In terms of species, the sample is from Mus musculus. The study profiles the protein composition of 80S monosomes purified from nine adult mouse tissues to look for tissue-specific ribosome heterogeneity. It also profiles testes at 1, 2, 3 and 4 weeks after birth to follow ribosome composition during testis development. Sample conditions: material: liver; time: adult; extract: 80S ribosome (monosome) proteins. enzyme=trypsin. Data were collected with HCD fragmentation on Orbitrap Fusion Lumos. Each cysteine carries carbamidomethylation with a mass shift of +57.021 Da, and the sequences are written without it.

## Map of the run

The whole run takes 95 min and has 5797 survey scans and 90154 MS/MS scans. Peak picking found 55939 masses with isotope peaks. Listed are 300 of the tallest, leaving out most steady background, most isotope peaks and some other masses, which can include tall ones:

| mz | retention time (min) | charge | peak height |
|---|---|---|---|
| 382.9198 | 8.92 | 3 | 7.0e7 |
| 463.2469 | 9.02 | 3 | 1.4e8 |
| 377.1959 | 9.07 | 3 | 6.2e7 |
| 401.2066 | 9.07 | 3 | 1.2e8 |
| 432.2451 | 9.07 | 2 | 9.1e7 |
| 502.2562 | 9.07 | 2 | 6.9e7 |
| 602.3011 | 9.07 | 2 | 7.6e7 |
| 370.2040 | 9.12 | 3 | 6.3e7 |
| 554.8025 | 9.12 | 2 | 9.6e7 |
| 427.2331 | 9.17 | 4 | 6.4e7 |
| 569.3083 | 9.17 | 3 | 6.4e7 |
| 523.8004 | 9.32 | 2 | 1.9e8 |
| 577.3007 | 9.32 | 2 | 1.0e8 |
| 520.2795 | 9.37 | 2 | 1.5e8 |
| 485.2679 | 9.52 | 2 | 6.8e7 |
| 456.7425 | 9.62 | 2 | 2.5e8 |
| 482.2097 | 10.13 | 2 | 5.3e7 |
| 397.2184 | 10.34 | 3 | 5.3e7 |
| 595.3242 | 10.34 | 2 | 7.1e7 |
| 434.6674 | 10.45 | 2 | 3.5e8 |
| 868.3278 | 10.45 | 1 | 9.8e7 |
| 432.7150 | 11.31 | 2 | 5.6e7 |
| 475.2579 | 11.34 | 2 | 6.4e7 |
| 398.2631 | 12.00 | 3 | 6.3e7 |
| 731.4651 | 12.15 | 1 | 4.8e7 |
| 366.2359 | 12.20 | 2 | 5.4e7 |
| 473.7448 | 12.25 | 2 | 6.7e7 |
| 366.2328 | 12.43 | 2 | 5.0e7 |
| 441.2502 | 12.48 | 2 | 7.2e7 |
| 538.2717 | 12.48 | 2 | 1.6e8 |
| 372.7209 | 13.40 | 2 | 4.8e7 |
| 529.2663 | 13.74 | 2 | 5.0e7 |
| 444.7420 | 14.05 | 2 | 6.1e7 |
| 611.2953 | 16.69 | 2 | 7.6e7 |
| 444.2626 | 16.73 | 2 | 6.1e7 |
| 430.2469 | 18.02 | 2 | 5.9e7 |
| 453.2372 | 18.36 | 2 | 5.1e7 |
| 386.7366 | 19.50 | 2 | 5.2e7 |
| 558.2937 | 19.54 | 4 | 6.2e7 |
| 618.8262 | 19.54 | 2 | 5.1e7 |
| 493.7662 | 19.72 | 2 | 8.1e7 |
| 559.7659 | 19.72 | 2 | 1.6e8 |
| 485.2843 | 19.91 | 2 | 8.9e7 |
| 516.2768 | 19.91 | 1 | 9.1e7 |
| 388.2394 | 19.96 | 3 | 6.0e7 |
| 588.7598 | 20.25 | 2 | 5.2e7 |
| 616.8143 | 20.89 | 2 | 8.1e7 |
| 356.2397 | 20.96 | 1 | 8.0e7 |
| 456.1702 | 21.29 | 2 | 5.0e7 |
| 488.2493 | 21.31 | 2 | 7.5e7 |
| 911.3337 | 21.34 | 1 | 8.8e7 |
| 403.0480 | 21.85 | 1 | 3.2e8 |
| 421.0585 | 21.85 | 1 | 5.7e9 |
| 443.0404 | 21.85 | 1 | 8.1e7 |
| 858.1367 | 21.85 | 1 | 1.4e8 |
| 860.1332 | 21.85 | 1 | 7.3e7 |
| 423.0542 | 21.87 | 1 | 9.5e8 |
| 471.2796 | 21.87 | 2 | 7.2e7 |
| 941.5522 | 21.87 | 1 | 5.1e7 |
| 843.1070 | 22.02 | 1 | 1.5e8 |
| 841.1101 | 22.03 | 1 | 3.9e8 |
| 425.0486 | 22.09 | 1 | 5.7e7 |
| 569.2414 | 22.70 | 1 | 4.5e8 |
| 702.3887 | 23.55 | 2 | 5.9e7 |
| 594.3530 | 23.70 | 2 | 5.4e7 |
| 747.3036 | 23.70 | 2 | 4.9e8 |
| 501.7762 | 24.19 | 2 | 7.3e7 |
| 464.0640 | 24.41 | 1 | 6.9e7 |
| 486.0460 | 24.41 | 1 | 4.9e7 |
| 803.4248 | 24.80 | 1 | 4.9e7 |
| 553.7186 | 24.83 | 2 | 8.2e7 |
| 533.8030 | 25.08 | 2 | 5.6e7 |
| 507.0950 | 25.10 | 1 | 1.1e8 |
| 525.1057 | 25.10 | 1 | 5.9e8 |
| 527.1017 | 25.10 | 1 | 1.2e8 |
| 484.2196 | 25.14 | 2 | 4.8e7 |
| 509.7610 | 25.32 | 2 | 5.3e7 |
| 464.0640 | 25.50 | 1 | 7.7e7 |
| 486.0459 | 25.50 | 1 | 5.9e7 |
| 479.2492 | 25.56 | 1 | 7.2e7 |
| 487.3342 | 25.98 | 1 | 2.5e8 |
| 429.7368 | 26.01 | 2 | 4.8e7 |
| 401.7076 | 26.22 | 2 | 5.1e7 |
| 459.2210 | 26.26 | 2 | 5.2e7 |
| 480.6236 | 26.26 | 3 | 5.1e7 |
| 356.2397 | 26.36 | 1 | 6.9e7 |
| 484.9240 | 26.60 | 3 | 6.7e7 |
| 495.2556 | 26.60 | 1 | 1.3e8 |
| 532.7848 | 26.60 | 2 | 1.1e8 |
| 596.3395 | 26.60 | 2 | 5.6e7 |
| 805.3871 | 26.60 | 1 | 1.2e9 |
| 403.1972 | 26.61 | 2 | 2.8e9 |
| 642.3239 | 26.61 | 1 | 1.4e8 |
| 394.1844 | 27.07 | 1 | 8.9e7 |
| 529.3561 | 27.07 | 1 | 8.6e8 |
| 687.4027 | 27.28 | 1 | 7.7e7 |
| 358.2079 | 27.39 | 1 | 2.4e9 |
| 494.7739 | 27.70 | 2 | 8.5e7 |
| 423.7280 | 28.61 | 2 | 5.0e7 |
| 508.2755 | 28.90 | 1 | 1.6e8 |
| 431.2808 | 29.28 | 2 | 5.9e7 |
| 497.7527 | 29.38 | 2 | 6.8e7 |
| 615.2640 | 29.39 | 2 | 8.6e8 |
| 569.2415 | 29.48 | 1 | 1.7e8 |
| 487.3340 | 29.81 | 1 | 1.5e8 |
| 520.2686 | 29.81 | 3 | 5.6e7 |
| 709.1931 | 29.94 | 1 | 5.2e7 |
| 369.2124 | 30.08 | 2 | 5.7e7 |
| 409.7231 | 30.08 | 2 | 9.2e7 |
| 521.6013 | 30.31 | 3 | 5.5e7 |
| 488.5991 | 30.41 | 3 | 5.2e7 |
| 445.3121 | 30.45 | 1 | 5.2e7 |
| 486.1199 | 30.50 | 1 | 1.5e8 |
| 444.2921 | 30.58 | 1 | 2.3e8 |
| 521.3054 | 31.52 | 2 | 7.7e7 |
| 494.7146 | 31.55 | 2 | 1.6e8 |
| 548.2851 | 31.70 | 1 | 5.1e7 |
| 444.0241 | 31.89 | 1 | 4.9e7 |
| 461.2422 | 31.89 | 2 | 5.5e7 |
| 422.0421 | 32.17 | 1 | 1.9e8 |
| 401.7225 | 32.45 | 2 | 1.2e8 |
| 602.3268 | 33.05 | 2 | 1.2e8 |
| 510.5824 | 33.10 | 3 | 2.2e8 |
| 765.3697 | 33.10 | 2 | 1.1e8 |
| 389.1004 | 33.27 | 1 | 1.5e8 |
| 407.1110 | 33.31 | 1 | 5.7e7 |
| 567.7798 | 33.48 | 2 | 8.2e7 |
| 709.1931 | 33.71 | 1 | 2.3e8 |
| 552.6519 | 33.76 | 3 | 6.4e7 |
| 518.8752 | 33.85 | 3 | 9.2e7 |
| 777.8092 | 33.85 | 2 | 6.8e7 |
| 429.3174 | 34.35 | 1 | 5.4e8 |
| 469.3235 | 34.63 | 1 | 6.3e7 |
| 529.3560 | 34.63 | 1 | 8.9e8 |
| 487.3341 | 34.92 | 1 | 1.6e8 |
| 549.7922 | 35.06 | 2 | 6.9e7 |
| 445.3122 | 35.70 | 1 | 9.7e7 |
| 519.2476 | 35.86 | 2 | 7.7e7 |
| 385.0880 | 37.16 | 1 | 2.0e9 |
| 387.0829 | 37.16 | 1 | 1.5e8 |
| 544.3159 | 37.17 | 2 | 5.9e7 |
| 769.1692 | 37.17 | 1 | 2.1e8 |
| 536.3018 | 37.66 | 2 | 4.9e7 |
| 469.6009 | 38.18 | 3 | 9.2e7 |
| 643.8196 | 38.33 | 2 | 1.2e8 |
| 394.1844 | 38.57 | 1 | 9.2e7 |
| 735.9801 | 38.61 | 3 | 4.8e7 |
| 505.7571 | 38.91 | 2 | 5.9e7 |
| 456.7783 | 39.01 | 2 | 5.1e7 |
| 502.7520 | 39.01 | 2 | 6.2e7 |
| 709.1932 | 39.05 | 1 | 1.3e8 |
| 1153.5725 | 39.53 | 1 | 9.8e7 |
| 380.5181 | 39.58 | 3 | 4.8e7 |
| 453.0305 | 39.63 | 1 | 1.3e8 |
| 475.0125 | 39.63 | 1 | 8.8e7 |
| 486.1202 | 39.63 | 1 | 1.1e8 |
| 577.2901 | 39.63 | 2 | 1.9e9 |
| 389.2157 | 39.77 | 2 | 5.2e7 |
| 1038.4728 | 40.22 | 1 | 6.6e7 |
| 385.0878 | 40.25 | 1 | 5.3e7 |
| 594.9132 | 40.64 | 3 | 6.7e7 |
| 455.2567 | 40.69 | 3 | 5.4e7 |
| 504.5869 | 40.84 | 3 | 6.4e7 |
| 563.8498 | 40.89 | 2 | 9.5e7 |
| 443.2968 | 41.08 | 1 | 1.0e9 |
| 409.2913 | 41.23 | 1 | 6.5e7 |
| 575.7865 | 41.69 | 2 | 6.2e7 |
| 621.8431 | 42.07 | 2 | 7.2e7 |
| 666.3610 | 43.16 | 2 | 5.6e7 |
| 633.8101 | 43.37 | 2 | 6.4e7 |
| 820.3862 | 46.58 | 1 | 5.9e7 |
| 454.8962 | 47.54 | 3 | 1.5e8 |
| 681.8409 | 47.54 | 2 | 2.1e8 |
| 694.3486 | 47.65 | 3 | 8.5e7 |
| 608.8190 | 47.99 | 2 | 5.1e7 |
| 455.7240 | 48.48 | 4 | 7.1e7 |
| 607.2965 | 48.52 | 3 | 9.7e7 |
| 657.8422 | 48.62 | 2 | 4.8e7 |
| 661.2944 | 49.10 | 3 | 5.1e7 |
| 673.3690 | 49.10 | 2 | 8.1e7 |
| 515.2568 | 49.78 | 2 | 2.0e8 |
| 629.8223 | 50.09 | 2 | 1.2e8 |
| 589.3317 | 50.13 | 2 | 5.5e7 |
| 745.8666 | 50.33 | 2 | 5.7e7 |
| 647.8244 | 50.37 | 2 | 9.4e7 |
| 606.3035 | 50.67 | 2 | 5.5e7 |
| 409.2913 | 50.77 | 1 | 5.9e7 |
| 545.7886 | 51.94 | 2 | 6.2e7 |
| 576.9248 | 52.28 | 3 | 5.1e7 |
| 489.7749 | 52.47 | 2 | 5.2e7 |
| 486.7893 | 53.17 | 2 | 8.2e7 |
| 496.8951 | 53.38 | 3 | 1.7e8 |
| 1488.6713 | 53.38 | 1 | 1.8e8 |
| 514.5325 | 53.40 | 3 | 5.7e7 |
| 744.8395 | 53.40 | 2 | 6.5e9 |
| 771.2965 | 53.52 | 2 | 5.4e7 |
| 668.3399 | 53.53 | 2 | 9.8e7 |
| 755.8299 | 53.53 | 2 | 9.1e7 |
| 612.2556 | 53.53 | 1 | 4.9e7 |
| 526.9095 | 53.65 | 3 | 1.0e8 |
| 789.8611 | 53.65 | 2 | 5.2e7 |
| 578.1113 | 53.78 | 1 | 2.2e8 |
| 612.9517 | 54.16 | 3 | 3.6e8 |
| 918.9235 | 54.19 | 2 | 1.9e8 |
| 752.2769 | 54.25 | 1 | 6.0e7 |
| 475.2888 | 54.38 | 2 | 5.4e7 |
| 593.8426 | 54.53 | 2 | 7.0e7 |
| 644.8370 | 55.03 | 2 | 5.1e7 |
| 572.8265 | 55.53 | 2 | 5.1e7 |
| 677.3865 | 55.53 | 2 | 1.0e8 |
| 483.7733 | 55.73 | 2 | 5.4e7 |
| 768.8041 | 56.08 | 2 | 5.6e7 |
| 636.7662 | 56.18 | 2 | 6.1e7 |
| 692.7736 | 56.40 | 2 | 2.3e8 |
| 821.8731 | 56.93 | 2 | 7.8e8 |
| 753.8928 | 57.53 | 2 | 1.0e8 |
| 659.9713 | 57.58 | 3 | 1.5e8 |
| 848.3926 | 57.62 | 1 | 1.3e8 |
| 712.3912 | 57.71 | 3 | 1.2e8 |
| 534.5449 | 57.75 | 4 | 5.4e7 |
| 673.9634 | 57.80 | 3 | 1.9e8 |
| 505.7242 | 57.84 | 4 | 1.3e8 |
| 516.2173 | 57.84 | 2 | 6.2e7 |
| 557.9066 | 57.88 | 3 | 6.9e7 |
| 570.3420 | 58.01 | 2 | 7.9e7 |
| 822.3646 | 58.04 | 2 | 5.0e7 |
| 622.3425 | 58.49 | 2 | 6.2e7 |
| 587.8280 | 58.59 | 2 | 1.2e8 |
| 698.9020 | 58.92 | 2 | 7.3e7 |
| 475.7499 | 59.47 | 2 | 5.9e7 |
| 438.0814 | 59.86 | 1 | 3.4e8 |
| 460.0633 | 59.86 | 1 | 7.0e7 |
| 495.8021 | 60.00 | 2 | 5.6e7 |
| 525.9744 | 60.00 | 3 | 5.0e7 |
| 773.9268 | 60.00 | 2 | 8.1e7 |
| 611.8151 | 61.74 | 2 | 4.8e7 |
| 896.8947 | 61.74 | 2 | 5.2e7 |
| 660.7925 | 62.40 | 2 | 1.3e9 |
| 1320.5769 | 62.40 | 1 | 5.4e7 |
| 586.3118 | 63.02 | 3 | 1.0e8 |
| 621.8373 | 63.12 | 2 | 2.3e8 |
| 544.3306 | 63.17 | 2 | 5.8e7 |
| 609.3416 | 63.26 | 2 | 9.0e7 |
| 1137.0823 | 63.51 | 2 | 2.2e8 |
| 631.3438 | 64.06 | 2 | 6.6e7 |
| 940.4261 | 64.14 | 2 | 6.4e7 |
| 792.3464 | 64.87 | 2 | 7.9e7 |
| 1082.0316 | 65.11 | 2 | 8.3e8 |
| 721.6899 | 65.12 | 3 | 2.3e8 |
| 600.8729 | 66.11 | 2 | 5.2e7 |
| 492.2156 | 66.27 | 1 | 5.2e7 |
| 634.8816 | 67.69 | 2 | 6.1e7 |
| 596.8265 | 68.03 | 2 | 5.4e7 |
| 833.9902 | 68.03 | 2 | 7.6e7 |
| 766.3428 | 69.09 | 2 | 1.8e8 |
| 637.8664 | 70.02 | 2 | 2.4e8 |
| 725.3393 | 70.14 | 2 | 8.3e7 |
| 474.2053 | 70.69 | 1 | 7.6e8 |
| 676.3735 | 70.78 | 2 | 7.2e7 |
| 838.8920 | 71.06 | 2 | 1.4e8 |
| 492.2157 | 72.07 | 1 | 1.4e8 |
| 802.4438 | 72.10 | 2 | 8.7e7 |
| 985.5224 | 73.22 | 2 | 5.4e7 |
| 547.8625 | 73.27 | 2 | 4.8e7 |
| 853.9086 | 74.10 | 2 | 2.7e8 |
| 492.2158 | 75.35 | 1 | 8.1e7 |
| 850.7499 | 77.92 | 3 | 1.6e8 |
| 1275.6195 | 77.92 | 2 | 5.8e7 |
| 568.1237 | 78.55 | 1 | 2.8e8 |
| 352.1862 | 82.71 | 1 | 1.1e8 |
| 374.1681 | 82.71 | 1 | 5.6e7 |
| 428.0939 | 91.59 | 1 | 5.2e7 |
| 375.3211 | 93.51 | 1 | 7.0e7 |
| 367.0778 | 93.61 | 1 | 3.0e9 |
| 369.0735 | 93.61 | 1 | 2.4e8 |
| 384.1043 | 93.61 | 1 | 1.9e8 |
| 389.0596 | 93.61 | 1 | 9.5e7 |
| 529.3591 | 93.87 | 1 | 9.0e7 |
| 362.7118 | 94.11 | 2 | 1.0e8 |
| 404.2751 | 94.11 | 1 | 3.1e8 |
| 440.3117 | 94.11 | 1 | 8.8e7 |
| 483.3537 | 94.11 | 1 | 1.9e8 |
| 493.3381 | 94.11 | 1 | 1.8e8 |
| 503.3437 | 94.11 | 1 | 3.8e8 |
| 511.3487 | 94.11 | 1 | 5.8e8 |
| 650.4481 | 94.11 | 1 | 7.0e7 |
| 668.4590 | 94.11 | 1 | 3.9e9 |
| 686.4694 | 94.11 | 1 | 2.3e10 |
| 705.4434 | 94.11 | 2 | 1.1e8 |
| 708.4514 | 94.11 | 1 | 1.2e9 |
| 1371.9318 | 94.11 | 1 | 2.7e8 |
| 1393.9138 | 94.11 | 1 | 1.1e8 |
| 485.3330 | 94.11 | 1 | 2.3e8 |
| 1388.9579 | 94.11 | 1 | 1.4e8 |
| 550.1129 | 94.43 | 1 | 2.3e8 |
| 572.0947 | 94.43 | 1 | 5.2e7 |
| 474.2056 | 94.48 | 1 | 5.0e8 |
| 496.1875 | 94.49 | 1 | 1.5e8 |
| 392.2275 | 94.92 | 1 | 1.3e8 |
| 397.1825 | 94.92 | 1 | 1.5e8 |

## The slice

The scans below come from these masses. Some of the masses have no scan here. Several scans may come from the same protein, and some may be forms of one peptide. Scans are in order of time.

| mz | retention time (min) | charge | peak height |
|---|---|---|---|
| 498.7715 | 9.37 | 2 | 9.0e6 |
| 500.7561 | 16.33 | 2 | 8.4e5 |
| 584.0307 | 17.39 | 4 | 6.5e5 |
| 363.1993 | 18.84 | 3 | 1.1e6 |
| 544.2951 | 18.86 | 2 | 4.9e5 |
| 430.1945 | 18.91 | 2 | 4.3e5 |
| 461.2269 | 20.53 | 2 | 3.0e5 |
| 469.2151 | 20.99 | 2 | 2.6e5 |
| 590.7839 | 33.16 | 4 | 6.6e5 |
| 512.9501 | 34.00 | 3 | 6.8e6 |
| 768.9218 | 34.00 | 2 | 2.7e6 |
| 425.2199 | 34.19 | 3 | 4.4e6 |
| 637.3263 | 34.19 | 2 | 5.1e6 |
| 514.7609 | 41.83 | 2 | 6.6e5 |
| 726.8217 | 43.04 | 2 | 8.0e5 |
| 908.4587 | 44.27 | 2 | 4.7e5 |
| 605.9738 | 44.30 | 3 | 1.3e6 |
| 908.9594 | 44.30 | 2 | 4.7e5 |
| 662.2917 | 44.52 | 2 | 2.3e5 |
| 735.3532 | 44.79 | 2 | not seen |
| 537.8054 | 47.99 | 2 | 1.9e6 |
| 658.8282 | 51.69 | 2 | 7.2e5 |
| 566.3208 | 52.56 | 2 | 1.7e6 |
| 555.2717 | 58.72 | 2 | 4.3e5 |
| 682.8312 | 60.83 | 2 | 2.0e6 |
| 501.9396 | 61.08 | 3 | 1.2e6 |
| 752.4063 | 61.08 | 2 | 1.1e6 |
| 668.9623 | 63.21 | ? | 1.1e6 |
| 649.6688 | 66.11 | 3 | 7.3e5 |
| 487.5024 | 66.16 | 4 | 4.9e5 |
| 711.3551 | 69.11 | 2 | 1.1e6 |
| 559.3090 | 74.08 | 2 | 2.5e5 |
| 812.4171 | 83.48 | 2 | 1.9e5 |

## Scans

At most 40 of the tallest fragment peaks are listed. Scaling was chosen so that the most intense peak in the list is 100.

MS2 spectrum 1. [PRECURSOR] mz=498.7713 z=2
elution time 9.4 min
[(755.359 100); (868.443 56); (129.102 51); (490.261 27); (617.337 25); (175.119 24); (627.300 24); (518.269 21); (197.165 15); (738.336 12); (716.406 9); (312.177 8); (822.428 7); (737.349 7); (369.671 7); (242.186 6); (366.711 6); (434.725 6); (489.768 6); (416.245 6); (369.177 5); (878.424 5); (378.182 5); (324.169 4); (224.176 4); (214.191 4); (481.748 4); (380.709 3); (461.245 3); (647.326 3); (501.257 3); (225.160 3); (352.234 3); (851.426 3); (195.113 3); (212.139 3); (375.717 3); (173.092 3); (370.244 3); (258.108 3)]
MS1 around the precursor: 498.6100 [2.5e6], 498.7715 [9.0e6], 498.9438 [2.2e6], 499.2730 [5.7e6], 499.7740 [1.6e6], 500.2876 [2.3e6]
Suggested sequence: KIQEWHR, 0.99
Source protein: Carboxylesterase 3A (Ces3a, Q63880) (or a close relative)
Labelled peaks:
y1: 175.119
a2: 214.191
b2-18: 224.176
b2-17: 225.160
b2: 242.186
internal QE: 258.108
y2: 312.177
b3-18: 352.234
y5-18^2: 369.177
y5-17^2: 369.671
b3: 370.244
y5^2: 378.182
y6^2: 434.725
prec-18^2: 489.768
prec-17^2: 490.261
y4: 627.300
y5-18: 737.349
y5-17: 738.336
y5: 755.359
b6: 822.428
y6: 868.443

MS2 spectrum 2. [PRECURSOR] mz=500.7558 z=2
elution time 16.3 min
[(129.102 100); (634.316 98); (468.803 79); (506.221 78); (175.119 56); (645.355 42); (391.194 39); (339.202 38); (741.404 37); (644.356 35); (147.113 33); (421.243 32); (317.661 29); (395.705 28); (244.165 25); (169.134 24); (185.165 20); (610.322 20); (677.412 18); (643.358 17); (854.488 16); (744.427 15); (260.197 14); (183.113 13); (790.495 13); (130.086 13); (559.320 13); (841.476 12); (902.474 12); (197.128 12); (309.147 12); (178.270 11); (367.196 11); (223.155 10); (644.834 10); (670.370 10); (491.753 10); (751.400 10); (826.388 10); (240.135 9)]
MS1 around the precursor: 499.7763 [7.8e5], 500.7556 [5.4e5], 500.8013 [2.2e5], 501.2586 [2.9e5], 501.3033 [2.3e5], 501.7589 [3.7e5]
Suggested sequence: [Gln->pyro-Glu]-QVGVKDTDR, 0.99
Source protein: Carboxylesterase 3A (Ces3a, Q63880) (or a close relative)
Labelled peaks:
y1: 175.119
a2: 183.113
a3: 240.135
y5-17^2: 309.147
y5^2: 317.661
a4: 339.202
b4: 367.196
y3: 391.194
y7^2: 395.705
prec-18^2: 491.753
y4: 506.221
b6: 610.322
y5: 634.316
b8: 826.388

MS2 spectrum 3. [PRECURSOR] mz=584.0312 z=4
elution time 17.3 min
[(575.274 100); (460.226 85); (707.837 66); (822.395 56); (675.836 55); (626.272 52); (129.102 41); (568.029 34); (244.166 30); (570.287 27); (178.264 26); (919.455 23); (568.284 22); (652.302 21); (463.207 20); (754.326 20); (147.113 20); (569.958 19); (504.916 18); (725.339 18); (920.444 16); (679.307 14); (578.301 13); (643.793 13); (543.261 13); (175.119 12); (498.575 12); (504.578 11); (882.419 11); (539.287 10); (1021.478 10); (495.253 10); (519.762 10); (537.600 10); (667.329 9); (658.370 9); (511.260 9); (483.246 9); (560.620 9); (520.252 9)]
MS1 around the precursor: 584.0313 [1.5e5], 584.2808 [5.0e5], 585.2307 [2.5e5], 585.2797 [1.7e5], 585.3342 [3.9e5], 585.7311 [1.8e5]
Suggested sequence: RPMGQM[Oxidation]RPDNSKPPVYGACR, 0.80; RPM[Oxidation]GQMRPDNSKPPVYGACR, 0.10
The doubt is over which residue is modified.
Source protein: Fumarylacetoacetase (Fah, P35505)
Labelled peaks, assuming the first:
y1: 175.119
y8^2: 460.226
y4: 463.207
b13^3: 504.578
b13^3+i: 504.916
prec-64^4: 568.029
prec-64^4+i: 568.284
b15^3: 569.958
b5: 570.287
y5: 626.272
b11^2: 643.793
b12^2: 707.837
y6: 725.339
y7: 822.395
y15^2: 882.419
y8: 919.455

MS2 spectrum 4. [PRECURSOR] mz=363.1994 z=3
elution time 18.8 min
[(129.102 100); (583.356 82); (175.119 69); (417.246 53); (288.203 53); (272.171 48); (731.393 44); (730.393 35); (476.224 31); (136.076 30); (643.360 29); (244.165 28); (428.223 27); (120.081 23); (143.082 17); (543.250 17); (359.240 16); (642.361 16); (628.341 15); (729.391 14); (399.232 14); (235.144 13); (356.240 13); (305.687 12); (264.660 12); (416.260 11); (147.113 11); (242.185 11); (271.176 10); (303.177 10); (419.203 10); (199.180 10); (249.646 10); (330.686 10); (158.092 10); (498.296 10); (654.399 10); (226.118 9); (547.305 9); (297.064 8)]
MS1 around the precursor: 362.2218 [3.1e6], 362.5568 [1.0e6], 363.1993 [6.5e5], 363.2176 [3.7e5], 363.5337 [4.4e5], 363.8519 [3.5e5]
Suggested sequence: [Carbamyl]-LRDDKELR, 0.85
Source protein: Fumarylacetoacetase (Fah, P35505)
Labelled peaks:
a1: 129.102
y1-17: 158.092
y1: 175.119
y4-17^2: 264.660
y2-17: 271.176
y2: 288.203
y5^2: 330.686
y3-18: 399.232
y3: 417.246
b3: 428.223
b4: 543.250
y5-18: 642.361

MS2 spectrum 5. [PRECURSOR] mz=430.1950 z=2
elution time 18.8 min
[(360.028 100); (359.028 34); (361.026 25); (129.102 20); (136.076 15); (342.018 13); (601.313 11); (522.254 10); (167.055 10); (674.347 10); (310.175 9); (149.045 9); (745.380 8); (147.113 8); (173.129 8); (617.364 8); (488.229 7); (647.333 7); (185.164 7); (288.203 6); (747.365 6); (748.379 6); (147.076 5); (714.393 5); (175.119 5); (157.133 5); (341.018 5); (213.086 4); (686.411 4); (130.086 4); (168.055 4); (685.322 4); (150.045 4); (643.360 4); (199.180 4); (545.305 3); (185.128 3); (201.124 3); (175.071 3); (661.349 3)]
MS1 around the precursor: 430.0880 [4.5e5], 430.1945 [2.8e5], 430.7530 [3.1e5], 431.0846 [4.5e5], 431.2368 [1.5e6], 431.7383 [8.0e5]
Suggested sequence: SSYPDYK, 0.90
Source protein: Cytoplasmic 60S subunit biogenesis factor ZNF622 (Znf622, Q91VY9)
Labelled peaks:
y1-18: 129.102
y1-17: 130.086
imm. Y: 136.076
a2: 147.076
y1: 147.113
b2: 175.071
y2: 310.175
y4: 522.254
y5: 685.322

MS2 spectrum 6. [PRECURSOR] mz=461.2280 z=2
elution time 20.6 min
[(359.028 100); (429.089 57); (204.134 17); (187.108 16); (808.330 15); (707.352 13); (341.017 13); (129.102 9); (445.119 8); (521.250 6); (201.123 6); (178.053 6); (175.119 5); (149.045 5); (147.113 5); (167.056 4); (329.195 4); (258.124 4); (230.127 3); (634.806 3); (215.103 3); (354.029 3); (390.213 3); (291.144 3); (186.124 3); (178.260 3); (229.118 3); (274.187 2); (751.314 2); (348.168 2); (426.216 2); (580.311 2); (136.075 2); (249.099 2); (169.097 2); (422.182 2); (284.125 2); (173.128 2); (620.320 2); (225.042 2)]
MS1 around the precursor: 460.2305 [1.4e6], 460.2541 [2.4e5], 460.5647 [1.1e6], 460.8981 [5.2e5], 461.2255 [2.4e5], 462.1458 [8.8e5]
Suggested sequence: DVSVVCSR, 0.90
Source protein: Scavenger receptor cysteine-rich type 1 protein M130 (Cd163, Q2VLH6)
Labelled peaks:
y1: 175.119
a2: 187.108
b2: 215.103
b3-18: 284.125
y3: 422.182
y4: 521.250
y5: 620.320
y6: 707.352

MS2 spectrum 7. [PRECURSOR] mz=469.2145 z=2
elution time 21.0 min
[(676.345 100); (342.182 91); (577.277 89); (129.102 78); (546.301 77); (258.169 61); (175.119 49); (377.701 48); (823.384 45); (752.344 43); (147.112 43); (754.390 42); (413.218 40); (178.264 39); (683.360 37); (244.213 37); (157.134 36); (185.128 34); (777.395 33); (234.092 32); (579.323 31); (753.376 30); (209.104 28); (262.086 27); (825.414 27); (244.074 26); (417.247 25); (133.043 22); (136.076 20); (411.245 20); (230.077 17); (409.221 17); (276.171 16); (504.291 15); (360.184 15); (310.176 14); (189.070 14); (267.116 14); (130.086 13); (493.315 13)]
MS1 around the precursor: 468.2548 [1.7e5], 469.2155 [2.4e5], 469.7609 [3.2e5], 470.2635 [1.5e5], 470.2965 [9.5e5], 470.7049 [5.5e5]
Suggested sequence: CTVCLER, 0.99
Source protein: BRCA1-associated protein (Brap, Q99MP8)
Labelled peaks:
a1: 133.043
y1: 175.119
a2: 234.092
b2-18: 244.074
b2: 262.086
y3: 417.247
y4: 577.277
y5: 676.345
y6: 777.395

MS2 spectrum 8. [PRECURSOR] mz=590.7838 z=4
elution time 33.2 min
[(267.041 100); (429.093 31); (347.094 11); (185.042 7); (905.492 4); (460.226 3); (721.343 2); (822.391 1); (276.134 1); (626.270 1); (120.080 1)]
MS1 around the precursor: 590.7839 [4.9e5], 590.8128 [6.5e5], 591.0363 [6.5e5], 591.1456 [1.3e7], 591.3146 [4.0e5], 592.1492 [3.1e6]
Suggested sequence: [Carbamyl]-RPMGQMRPDNSKPPVYGACR, 0.20; RPMGQMRPDNSK[Carbamyl]PPVYGACR, 0.05
The doubt is over which residue is modified.
Source protein: Fumarylacetoacetase (Fah, P35505), if the peptide is right
Labelled peaks, assuming the first:
y8^2: 460.226
y5: 626.270
b12^2: 721.343
y7: 822.391

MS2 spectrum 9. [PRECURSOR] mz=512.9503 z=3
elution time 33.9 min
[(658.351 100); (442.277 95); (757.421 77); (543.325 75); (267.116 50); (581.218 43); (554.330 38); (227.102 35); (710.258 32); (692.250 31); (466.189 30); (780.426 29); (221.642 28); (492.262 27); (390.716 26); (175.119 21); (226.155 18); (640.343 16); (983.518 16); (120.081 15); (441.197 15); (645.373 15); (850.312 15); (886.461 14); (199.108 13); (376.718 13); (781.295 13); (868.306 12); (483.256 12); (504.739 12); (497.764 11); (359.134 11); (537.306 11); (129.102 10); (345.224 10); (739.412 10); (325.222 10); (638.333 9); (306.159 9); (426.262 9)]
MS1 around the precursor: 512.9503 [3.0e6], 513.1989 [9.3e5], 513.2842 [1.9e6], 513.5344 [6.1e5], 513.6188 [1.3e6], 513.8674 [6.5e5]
Suggested sequence: PKVTQPEVDTPLGR, 0.99
Source protein: Carboxylesterase 3A (Ces3a, Q63880)
Labelled peaks:
y1: 175.119
internal TP: 199.108
y4^2: 221.642
b2: 226.155
internal PE: 227.102
b3: 325.222
y3: 345.224
b7^2: 390.716
internal PEVD: 441.197
y4: 442.277
y9-18^2: 483.256
y9^2: 492.262
b9^2: 497.764
b5-17: 537.306
y5: 543.325
b5: 554.330
y6-18: 640.343
y6: 658.351
y7-18: 739.412
y7: 757.421
b7: 780.426
y8: 886.461
y9: 983.518

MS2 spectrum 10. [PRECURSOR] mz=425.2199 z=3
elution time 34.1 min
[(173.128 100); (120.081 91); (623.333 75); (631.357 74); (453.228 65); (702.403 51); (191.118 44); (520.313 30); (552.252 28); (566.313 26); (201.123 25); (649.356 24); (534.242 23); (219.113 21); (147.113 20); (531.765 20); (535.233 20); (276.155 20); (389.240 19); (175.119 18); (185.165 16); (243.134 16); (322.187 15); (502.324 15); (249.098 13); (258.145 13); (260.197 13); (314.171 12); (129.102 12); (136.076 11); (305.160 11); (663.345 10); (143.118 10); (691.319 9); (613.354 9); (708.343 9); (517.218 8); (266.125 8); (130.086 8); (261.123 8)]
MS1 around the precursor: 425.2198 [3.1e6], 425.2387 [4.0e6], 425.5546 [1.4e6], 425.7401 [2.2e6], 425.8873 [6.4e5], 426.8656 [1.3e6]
Suggested sequence: QHATNVGIMFR, 0.99
Source protein: Fumarylacetoacetase (Fah, P35505)
Labelled peaks:
imm. F: 120.081
y1: 175.119
b2-17: 249.098
b2: 266.125
y2-17: 305.160
y2: 322.187
y3: 453.228
b5-18: 534.242
b5: 552.252
y4: 566.313
y5: 623.333
b7-17: 691.319
b7: 708.343

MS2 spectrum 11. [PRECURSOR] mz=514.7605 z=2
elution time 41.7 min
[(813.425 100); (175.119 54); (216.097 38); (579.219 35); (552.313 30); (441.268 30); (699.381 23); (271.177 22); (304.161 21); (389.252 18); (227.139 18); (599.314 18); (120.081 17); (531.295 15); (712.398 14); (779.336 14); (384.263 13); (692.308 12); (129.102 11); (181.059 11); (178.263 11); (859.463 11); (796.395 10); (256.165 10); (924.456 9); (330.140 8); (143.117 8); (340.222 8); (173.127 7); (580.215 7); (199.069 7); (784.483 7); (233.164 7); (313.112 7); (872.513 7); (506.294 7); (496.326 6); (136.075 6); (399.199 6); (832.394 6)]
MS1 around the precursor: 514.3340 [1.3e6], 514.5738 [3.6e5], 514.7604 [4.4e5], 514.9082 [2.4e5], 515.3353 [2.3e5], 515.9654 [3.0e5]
Suggested sequence: SQNFYTLR, 0.90
Source protein: Immunity-related GTPase family M protein 1 (Irgm1, Q60766)
Labelled peaks:
imm. F: 120.081
imm. Y: 136.075
y1: 175.119
b2-17: 199.069
b2: 216.097
y2-17: 271.177
b3-17: 313.112
b3: 330.140
y3: 389.252
y4: 552.313
y5: 699.381
y6-17: 796.395
y6: 813.425
y7-17: 924.456

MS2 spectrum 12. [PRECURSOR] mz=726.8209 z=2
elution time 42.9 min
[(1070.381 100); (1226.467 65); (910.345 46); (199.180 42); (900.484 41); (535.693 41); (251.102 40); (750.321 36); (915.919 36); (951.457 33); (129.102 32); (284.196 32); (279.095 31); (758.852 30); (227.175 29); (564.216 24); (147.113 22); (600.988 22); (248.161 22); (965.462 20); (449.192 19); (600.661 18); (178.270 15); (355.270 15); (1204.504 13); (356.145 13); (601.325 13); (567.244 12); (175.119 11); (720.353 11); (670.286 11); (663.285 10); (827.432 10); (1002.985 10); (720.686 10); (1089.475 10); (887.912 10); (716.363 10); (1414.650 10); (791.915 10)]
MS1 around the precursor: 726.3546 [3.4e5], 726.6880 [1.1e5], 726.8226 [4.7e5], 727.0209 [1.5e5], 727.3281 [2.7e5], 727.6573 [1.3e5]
Suggested sequence: LLGVCCSVDNCR, 0.99
Source protein: RNA-binding protein 47 (Rbm47, Q91WT8)
Labelled peaks:
y1: 175.119
a2: 199.180
b2: 227.175
b3: 284.196
y3: 449.192
y8^2: 535.693
y4: 564.216
y5: 663.285
y11^2: 670.286
y6: 750.321
y7: 910.345
y8: 1070.381
y10: 1226.467

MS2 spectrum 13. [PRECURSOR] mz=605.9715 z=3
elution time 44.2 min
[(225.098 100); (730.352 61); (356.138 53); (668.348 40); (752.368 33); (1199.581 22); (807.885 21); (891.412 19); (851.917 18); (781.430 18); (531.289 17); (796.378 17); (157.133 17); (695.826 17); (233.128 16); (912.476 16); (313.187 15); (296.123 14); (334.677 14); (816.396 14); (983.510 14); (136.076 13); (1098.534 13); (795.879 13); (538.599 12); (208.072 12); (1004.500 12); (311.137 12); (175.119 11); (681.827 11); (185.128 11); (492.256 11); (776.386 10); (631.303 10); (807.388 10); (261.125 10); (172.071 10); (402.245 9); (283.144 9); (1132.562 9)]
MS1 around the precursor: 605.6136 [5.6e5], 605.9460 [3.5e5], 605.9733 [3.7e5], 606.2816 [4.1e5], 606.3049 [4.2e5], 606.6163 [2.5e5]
Suggested sequence: IAQLEEQLDNETKER, 0.99
Source protein: Myosin-9 (Myh9, Q8VDD5)
Labelled peaks:
a2: 157.133
y1: 175.119
b2: 185.128
b3: 313.187
y10^2: 631.303
y11^2: 695.826
y12^2: 752.368
y6: 776.386
y13-18^2: 807.388
y13-17^2: 807.885
y13^2: 816.396
y14^2: 851.917
y7: 891.412
y8: 1004.500
y9: 1132.562
Looks chimeric with: SHMPYTDAMIHEVQR, charge 3, m/z 605.61; its peaks: b2 225.098, b3 356.138, y3 402.245, y4 531.289, y5 668.348, y6 781.430, y7 912.476, y8 983.510, y9 1098.534, y10 1199.581

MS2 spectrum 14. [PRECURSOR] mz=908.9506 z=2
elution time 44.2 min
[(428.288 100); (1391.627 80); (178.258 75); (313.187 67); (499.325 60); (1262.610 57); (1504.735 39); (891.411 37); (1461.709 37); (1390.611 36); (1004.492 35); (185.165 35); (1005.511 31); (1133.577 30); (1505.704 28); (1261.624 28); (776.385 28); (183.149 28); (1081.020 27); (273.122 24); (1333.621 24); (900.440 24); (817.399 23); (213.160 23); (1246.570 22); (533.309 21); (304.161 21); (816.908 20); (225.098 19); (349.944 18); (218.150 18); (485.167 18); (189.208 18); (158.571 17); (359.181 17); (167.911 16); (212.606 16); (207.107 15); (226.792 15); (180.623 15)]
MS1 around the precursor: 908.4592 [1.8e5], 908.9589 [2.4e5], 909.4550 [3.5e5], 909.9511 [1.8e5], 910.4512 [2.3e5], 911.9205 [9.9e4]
Against scan 13, the neutral mass is about 0.99 Da heavier. Shared peaks include scan 13's b3, y6, y7 and y8.
Suggested sequence: IAQLEEQ[Deamidated]LDNETKER, 0.95
Source protein: Myosin-9 (Myh9, Q8VDD5)
Labelled peaks:
y2: 304.161
b3: 313.187
y4: 533.309
y6: 776.385
y7: 891.411
prec-17^2: 900.440
y8: 1004.492
y10: 1262.610
y11: 1391.627
y12: 1504.735

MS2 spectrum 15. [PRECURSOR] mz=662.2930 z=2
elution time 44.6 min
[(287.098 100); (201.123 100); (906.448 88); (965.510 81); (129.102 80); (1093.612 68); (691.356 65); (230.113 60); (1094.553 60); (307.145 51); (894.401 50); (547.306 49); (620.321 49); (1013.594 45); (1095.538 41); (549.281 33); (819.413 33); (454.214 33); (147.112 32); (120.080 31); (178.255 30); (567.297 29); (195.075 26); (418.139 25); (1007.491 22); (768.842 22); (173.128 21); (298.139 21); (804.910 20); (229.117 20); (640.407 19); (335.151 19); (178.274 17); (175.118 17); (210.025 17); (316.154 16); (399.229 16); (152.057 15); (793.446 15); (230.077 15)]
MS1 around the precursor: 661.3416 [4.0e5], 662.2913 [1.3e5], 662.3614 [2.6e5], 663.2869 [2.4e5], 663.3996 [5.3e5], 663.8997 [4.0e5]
Suggested sequence: [Carbamyl]-GEGMSQAATICR, 0.85
Source protein: Fumarylacetoacetase (Fah, P35505)
Labelled peaks:
y1: 175.118
b2: 230.077
b3: 287.098
y2: 335.151
b4: 418.139
y4: 549.281
y5: 620.321
y6: 691.356
y7: 819.413
y8: 906.448

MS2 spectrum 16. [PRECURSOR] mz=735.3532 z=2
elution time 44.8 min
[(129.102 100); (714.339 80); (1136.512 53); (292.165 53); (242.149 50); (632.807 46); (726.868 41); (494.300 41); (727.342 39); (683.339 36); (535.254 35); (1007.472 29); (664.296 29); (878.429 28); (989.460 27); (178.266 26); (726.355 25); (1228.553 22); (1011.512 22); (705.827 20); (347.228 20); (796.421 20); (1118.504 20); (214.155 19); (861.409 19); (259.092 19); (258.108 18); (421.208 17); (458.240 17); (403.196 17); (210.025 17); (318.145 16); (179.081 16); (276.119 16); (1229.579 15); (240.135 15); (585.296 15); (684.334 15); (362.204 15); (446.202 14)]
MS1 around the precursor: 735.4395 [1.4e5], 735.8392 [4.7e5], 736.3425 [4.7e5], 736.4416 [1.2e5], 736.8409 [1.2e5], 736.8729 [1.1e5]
Suggested sequence: QLGCGSAISFSGSAK, 0.90
Source protein: Scavenger receptor cysteine-rich type 1 protein M130 (Cd163, Q2VLH6)
Labelled peaks:
y1-18: 129.102
a2: 214.155
b2: 242.149
y4: 362.204
y7: 683.339
prec-18^2: 726.355
y8: 796.421
y11: 1011.512
y13: 1228.553

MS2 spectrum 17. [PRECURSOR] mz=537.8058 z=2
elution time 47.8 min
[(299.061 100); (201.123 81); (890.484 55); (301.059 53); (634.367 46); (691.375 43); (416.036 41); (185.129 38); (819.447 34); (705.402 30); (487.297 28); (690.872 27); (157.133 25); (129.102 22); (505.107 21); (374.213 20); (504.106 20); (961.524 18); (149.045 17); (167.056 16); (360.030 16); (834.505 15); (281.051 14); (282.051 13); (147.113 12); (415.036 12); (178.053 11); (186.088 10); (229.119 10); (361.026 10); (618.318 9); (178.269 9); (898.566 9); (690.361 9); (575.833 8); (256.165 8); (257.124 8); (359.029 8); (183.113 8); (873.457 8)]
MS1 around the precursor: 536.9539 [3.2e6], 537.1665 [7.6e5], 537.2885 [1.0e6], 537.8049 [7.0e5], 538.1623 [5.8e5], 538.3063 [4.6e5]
Suggested sequence: LAANAFLAQR, 0.99
Source protein: UDP-glucose 6-dehydrogenase (Ugdh, O70475)
Labelled peaks:
a2: 157.133
b2: 185.129
b3: 256.165
internal AAN: 257.124
y3: 374.213
y4: 487.297
y5: 634.367
y6: 705.402
y7: 819.447
y8-17: 873.457
y8: 890.484
y9: 961.524

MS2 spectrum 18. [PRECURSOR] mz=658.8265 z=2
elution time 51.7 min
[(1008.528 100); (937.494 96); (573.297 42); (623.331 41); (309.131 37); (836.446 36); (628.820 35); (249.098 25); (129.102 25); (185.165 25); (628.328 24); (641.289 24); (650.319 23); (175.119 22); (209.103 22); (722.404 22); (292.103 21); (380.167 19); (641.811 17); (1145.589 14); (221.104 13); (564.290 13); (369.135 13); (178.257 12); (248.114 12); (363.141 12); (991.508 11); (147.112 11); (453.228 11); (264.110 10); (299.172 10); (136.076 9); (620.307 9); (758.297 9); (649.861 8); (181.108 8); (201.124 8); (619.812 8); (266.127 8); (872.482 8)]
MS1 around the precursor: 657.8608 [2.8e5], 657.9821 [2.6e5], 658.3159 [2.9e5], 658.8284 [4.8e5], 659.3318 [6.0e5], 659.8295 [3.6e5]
Relative to scan 10, the neutral mass is about 43.00 Da heavier. Recurring here: that scan's y1, y3 and y5. Moved by the same mass: scan 10's b2 to 309.131.
Suggested sequence: [Carbamyl]-QHATNVGIMFR, 0.85
Source protein: Fumarylacetoacetase (Fah, P35505)
Labelled peaks:
y1: 175.119
internal HA-28: 181.108
internal HA: 209.103
b2-17: 292.103
b2: 309.131
b3-17: 363.141
b3: 380.167
y3: 453.228
y10-18^2: 564.290
y10^2: 573.297
y5: 623.331
prec-17^2: 650.319
y6: 722.404
y7: 836.446
y8: 937.494
y9-17: 991.508
y9: 1008.528
y10: 1145.589

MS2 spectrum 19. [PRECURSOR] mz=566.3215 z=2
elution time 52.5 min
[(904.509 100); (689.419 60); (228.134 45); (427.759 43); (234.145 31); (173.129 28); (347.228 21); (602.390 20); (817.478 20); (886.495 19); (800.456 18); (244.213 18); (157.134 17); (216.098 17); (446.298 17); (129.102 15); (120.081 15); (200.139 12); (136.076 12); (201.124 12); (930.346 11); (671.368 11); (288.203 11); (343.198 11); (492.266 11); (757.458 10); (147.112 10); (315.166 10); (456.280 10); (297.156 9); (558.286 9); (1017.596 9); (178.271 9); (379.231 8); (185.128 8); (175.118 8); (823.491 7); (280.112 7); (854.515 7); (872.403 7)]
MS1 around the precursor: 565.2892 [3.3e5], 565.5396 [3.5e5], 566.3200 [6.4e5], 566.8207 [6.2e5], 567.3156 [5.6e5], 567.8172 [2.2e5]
Suggested sequence: [Carbamyl]-AISQSGVVISK, 0.75
Source protein: Carboxylesterase 3A (Ces3a, Q63880), if the peptide is right
Labelled peaks:
y1-18: 129.102
y1: 147.112
internal IS-28: 173.129
a2: 200.139
internal IS: 201.124
internal SQ: 216.098
b2: 228.134
y2: 234.145
b3-18: 297.156
b3: 315.166
internal SGVV: 343.198
y3: 347.228
y4: 446.298
y6: 602.390
y7: 689.419
y8-17: 800.456
y8: 817.478
y9-18: 886.495
y9: 904.509
y10: 1017.596

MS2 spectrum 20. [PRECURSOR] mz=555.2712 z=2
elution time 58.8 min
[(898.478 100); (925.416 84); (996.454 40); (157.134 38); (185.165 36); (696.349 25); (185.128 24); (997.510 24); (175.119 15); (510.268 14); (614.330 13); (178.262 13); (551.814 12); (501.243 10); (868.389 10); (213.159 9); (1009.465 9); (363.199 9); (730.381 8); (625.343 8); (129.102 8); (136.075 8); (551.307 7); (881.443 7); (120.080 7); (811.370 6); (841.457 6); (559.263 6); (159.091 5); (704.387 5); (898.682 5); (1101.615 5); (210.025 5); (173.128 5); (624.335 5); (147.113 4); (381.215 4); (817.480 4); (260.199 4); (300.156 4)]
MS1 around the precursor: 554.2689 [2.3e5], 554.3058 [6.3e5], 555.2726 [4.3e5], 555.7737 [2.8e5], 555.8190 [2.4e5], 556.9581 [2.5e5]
Suggested sequence: LAGGDWFTSR, 0.99
Source protein: Serine/threonine-protein phosphatase 2A 65 kDa regulatory subunit A alpha isoform (Ppp2r1a, Q76MZ3)
Labelled peaks:
imm. F: 120.080
a2: 157.134
imm. W: 159.091
y1: 175.119
b2: 185.128
y3: 363.199
y4: 510.268
y5: 696.349
y6: 811.370
y7: 868.389
y8: 925.416
y9: 996.454
Looks chimeric with: IVGNLLYYR, charge 2, m/z 555.82; its peaks: b2 213.159, y3 501.243, y4 614.330, y6 841.457, y7 898.478

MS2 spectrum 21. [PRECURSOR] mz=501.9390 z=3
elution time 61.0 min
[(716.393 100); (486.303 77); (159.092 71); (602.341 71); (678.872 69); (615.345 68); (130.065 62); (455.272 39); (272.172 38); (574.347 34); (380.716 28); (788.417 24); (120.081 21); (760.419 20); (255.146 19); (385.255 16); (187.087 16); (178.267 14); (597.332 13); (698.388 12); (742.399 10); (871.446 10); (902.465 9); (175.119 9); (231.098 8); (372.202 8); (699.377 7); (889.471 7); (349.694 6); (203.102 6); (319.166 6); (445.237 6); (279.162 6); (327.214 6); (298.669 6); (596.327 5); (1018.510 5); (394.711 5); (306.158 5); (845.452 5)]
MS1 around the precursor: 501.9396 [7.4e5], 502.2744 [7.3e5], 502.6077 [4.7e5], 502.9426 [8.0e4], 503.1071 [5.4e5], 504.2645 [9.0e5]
Suggested sequence: GRLQFWTETLPR, 0.99
Source protein: Carboxylesterase 3A (Ces3a, Q63880) (or a close relative)
Labelled peaks:
imm. F: 120.081
imm. W: 159.092
y1: 175.119
internal TE-28: 203.102
internal TE: 231.098
y2-17: 255.146
y2: 272.172
b3: 327.214
y6-18^2: 349.694
y3: 385.255
b6^2: 394.711
b7^2: 445.237
b4: 455.272
y4: 486.303
a5: 574.347
y5-18: 597.332
b5: 602.341
y5: 615.345
y6-18: 698.388
y6: 716.393
b6: 788.417
b7: 889.471
y7: 902.465
b8: 1018.510

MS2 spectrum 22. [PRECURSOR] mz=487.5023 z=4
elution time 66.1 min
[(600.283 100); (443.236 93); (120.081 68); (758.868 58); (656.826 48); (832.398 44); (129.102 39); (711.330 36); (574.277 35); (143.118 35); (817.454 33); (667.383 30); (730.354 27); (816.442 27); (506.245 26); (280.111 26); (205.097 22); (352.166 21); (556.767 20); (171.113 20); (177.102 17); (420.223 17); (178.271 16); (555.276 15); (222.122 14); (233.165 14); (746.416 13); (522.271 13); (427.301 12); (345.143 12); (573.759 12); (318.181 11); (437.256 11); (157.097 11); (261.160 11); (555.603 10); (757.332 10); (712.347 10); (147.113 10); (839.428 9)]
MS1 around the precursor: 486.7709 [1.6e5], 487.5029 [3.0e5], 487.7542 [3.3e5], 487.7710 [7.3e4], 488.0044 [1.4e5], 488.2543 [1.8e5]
Suggested sequence: LGIFGFLSTGDKHMPGNR, 0.99
Source protein: Carboxylesterase 3A (Ces3a, Q63880) (or a close relative)
Labelled peaks:
imm. F: 120.081
a2: 143.118
b2: 171.113
internal FG-28: 177.102
internal FG: 205.097
y4^2: 222.122
internal IF-28: 233.165
internal IF: 261.160
internal GIF: 318.181
internal FGF: 352.166
y7^2: 420.223
y4: 443.236
y9^2: 506.245
y15^3: 555.276
y10^2: 556.767
y5: 574.277
y11^2: 600.283
y12^2: 656.826
y6: 711.330
y13^2: 730.354
y14^2: 758.868
b8-18: 817.454
y15^2: 832.398
y7: 839.428

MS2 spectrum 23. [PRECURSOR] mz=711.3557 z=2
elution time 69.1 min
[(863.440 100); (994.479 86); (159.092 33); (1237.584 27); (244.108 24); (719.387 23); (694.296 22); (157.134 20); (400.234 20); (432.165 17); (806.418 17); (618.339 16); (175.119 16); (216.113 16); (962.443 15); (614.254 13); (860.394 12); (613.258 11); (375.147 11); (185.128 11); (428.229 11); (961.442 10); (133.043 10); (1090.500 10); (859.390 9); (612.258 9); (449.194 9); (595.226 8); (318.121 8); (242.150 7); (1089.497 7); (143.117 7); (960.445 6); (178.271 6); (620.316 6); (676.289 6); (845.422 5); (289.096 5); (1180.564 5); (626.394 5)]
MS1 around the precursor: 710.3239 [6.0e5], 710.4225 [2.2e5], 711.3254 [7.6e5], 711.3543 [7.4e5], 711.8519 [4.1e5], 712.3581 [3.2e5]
Suggested sequence: ALGWMGSTGAALMR, 0.99
Source protein: Cytoplasmic 60S subunit biogenesis factor ZNF622 (Znf622, Q91VY9)
Labelled peaks:
a2: 157.134
imm. W: 159.092
y1: 175.119
b2: 185.128
internal GW-28: 216.113
b3: 242.150
internal GW: 244.108
internal GWM: 375.147
a4: 400.234
b4: 428.229
y6: 618.339
y7: 719.387
y8: 806.418
y9-18: 845.422
y9: 863.440
y10: 994.479
y11: 1180.564
y12: 1237.584

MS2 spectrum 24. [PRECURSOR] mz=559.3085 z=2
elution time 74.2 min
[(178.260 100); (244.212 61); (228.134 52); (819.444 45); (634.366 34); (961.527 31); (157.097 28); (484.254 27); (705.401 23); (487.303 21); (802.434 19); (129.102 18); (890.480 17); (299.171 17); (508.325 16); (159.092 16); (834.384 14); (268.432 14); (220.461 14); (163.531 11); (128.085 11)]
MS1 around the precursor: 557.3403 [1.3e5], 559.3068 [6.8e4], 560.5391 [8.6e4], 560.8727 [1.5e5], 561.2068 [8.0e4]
Against scan 17, this peptide measures about 43.01 Da heavier. Shared peaks include scan 17's y4, y5, y6, y7, y8 and y9. Shifted by that mass: scan 17's b2 to 228.134, b3 to 299.171.
Suggested sequence: [Carbamyl]-LAANAFLAQR, 0.90
Source protein: UDP-glucose 6-dehydrogenase (Ugdh, O70475)
Labelled peaks:
a1: 129.102
b1: 157.097
b2: 228.134
b3: 299.171
b5: 484.254
y4: 487.303
y5: 634.366
y6: 705.401
y7-17: 802.434
y7: 819.444
y8: 890.480
y9: 961.527

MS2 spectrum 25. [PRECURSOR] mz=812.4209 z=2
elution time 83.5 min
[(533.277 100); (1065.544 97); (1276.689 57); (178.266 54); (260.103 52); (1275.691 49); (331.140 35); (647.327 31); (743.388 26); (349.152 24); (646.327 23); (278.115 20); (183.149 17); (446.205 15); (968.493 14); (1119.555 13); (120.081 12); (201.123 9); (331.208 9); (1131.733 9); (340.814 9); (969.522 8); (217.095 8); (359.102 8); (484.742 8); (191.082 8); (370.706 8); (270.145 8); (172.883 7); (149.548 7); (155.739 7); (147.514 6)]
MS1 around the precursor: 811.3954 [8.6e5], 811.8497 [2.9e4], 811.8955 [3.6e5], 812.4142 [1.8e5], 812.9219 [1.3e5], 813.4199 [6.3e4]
Suggested sequence: [Carbamyl]-FSAPLPPQPWEGVR, 0.90
Source protein: Carboxylesterase 3A (Ces3a, Q63880) (or a close relative)
Labelled peaks:
imm. F: 120.081
b1: 191.082
b2-18: 260.103
b2: 278.115
b3-18: 331.140
y3: 331.208
b3: 349.152
b4: 446.205
y8^2: 484.742
y9^2: 533.277
y5: 646.327
y6: 743.388
y8: 968.493
y9: 1065.544
y11: 1275.691
y11+i: 1276.689

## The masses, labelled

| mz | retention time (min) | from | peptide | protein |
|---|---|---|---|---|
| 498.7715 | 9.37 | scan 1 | KIQEWHR | Ces3a (or a close relative) |
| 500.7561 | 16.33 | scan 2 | [Gln->pyro-Glu]-QVGVKDTDR | Ces3a (or a close relative) |
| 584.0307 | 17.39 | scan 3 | RPMGQM[Oxidation]RPDNSKPPVYGACR (site uncertain) | Fah |
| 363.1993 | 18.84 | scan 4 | [Carbamyl]-LRDDKELR | Fah |
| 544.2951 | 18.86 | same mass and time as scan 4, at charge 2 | [Carbamyl]-LRDDKELR | Fah |
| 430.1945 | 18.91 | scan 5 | SSYPDYK | Znf622 |
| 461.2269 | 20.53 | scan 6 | DVSVVCSR | Cd163 |
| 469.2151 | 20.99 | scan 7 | CTVCLER | Brap |
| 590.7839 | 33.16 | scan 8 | [Carbamyl]-RPMGQMRPDNSKPPVYGACR (only a guess) | Fah, if the peptide is right |
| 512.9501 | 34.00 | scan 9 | PKVTQPEVDTPLGR | Ces3a |
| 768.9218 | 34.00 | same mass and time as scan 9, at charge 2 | PKVTQPEVDTPLGR | Ces3a |
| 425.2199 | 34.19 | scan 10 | QHATNVGIMFR | Fah |
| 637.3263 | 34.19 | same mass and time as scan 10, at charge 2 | QHATNVGIMFR | Fah |
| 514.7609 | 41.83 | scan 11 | SQNFYTLR | Irgm1 |
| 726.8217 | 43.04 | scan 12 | LLGVCCSVDNCR | Rbm47 |
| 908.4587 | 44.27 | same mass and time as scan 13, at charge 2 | IAQLEEQLDNETKER | Myh9 |
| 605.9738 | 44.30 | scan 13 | IAQLEEQLDNETKER | Myh9 |
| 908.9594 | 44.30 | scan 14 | IAQLEEQ[Deamidated]LDNETKER | Myh9 |
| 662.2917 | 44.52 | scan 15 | [Carbamyl]-GEGMSQAATICR | Fah |
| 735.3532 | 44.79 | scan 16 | QLGCGSAISFSGSAK | Cd163 |
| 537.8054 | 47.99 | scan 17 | LAANAFLAQR | Ugdh |
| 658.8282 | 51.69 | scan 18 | [Carbamyl]-QHATNVGIMFR | Fah |
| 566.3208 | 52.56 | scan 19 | [Carbamyl]-AISQSGVVISK (uncertain) | Ces3a, if the peptide is right |
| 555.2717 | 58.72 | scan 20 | LAGGDWFTSR | Ppp2r1a |
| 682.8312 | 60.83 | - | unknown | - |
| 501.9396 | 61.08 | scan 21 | GRLQFWTETLPR | Ces3a (or a close relative) |
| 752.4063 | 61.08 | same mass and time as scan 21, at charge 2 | GRLQFWTETLPR | Ces3a (or a close relative) |
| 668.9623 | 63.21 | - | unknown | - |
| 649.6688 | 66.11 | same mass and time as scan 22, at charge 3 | LGIFGFLSTGDKHMPGNR | Ces3a (or a close relative) |
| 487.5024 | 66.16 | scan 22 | LGIFGFLSTGDKHMPGNR | Ces3a (or a close relative) |
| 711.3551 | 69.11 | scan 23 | ALGWMGSTGAALMR | Znf622 |
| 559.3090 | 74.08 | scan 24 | [Carbamyl]-LAANAFLAQR | Ugdh |
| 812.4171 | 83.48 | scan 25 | [Carbamyl]-FSAPLPPQPWEGVR | Ces3a (or a close relative) |

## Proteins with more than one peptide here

- Scans 1, 2, 9, 21, 22 and 25: 6 peptides of Carboxylesterase 3A (Ces3a, Q63880). These scans cover residues 32-45, 50-58, 78-91, 183-200 and 542-560 of its 571 residues. 5 of the peptides could also come from a close relative. Scan 19 may belong here too.
- Scans 3, 4, 10, 15 and 18: 4 peptides of Fumarylacetoacetase (Fah, P35505). These scans cover residues 96-103, 132-142, 175-194 and 305-316 of its 419 residues. Scan 8 may belong here too.
- Scans 5 and 23: 2 peptides of Cytoplasmic 60S subunit biogenesis factor ZNF622 (Znf622, Q91VY9). These scans cover residues 350-356 and 427-440 of its 476 residues.
- Scans 6 and 16: 2 peptides of Scavenger receptor cysteine-rich type 1 protein M130 (Cd163, Q2VLH6). These scans cover residues 198-212 and 571-578 of its 1121 residues.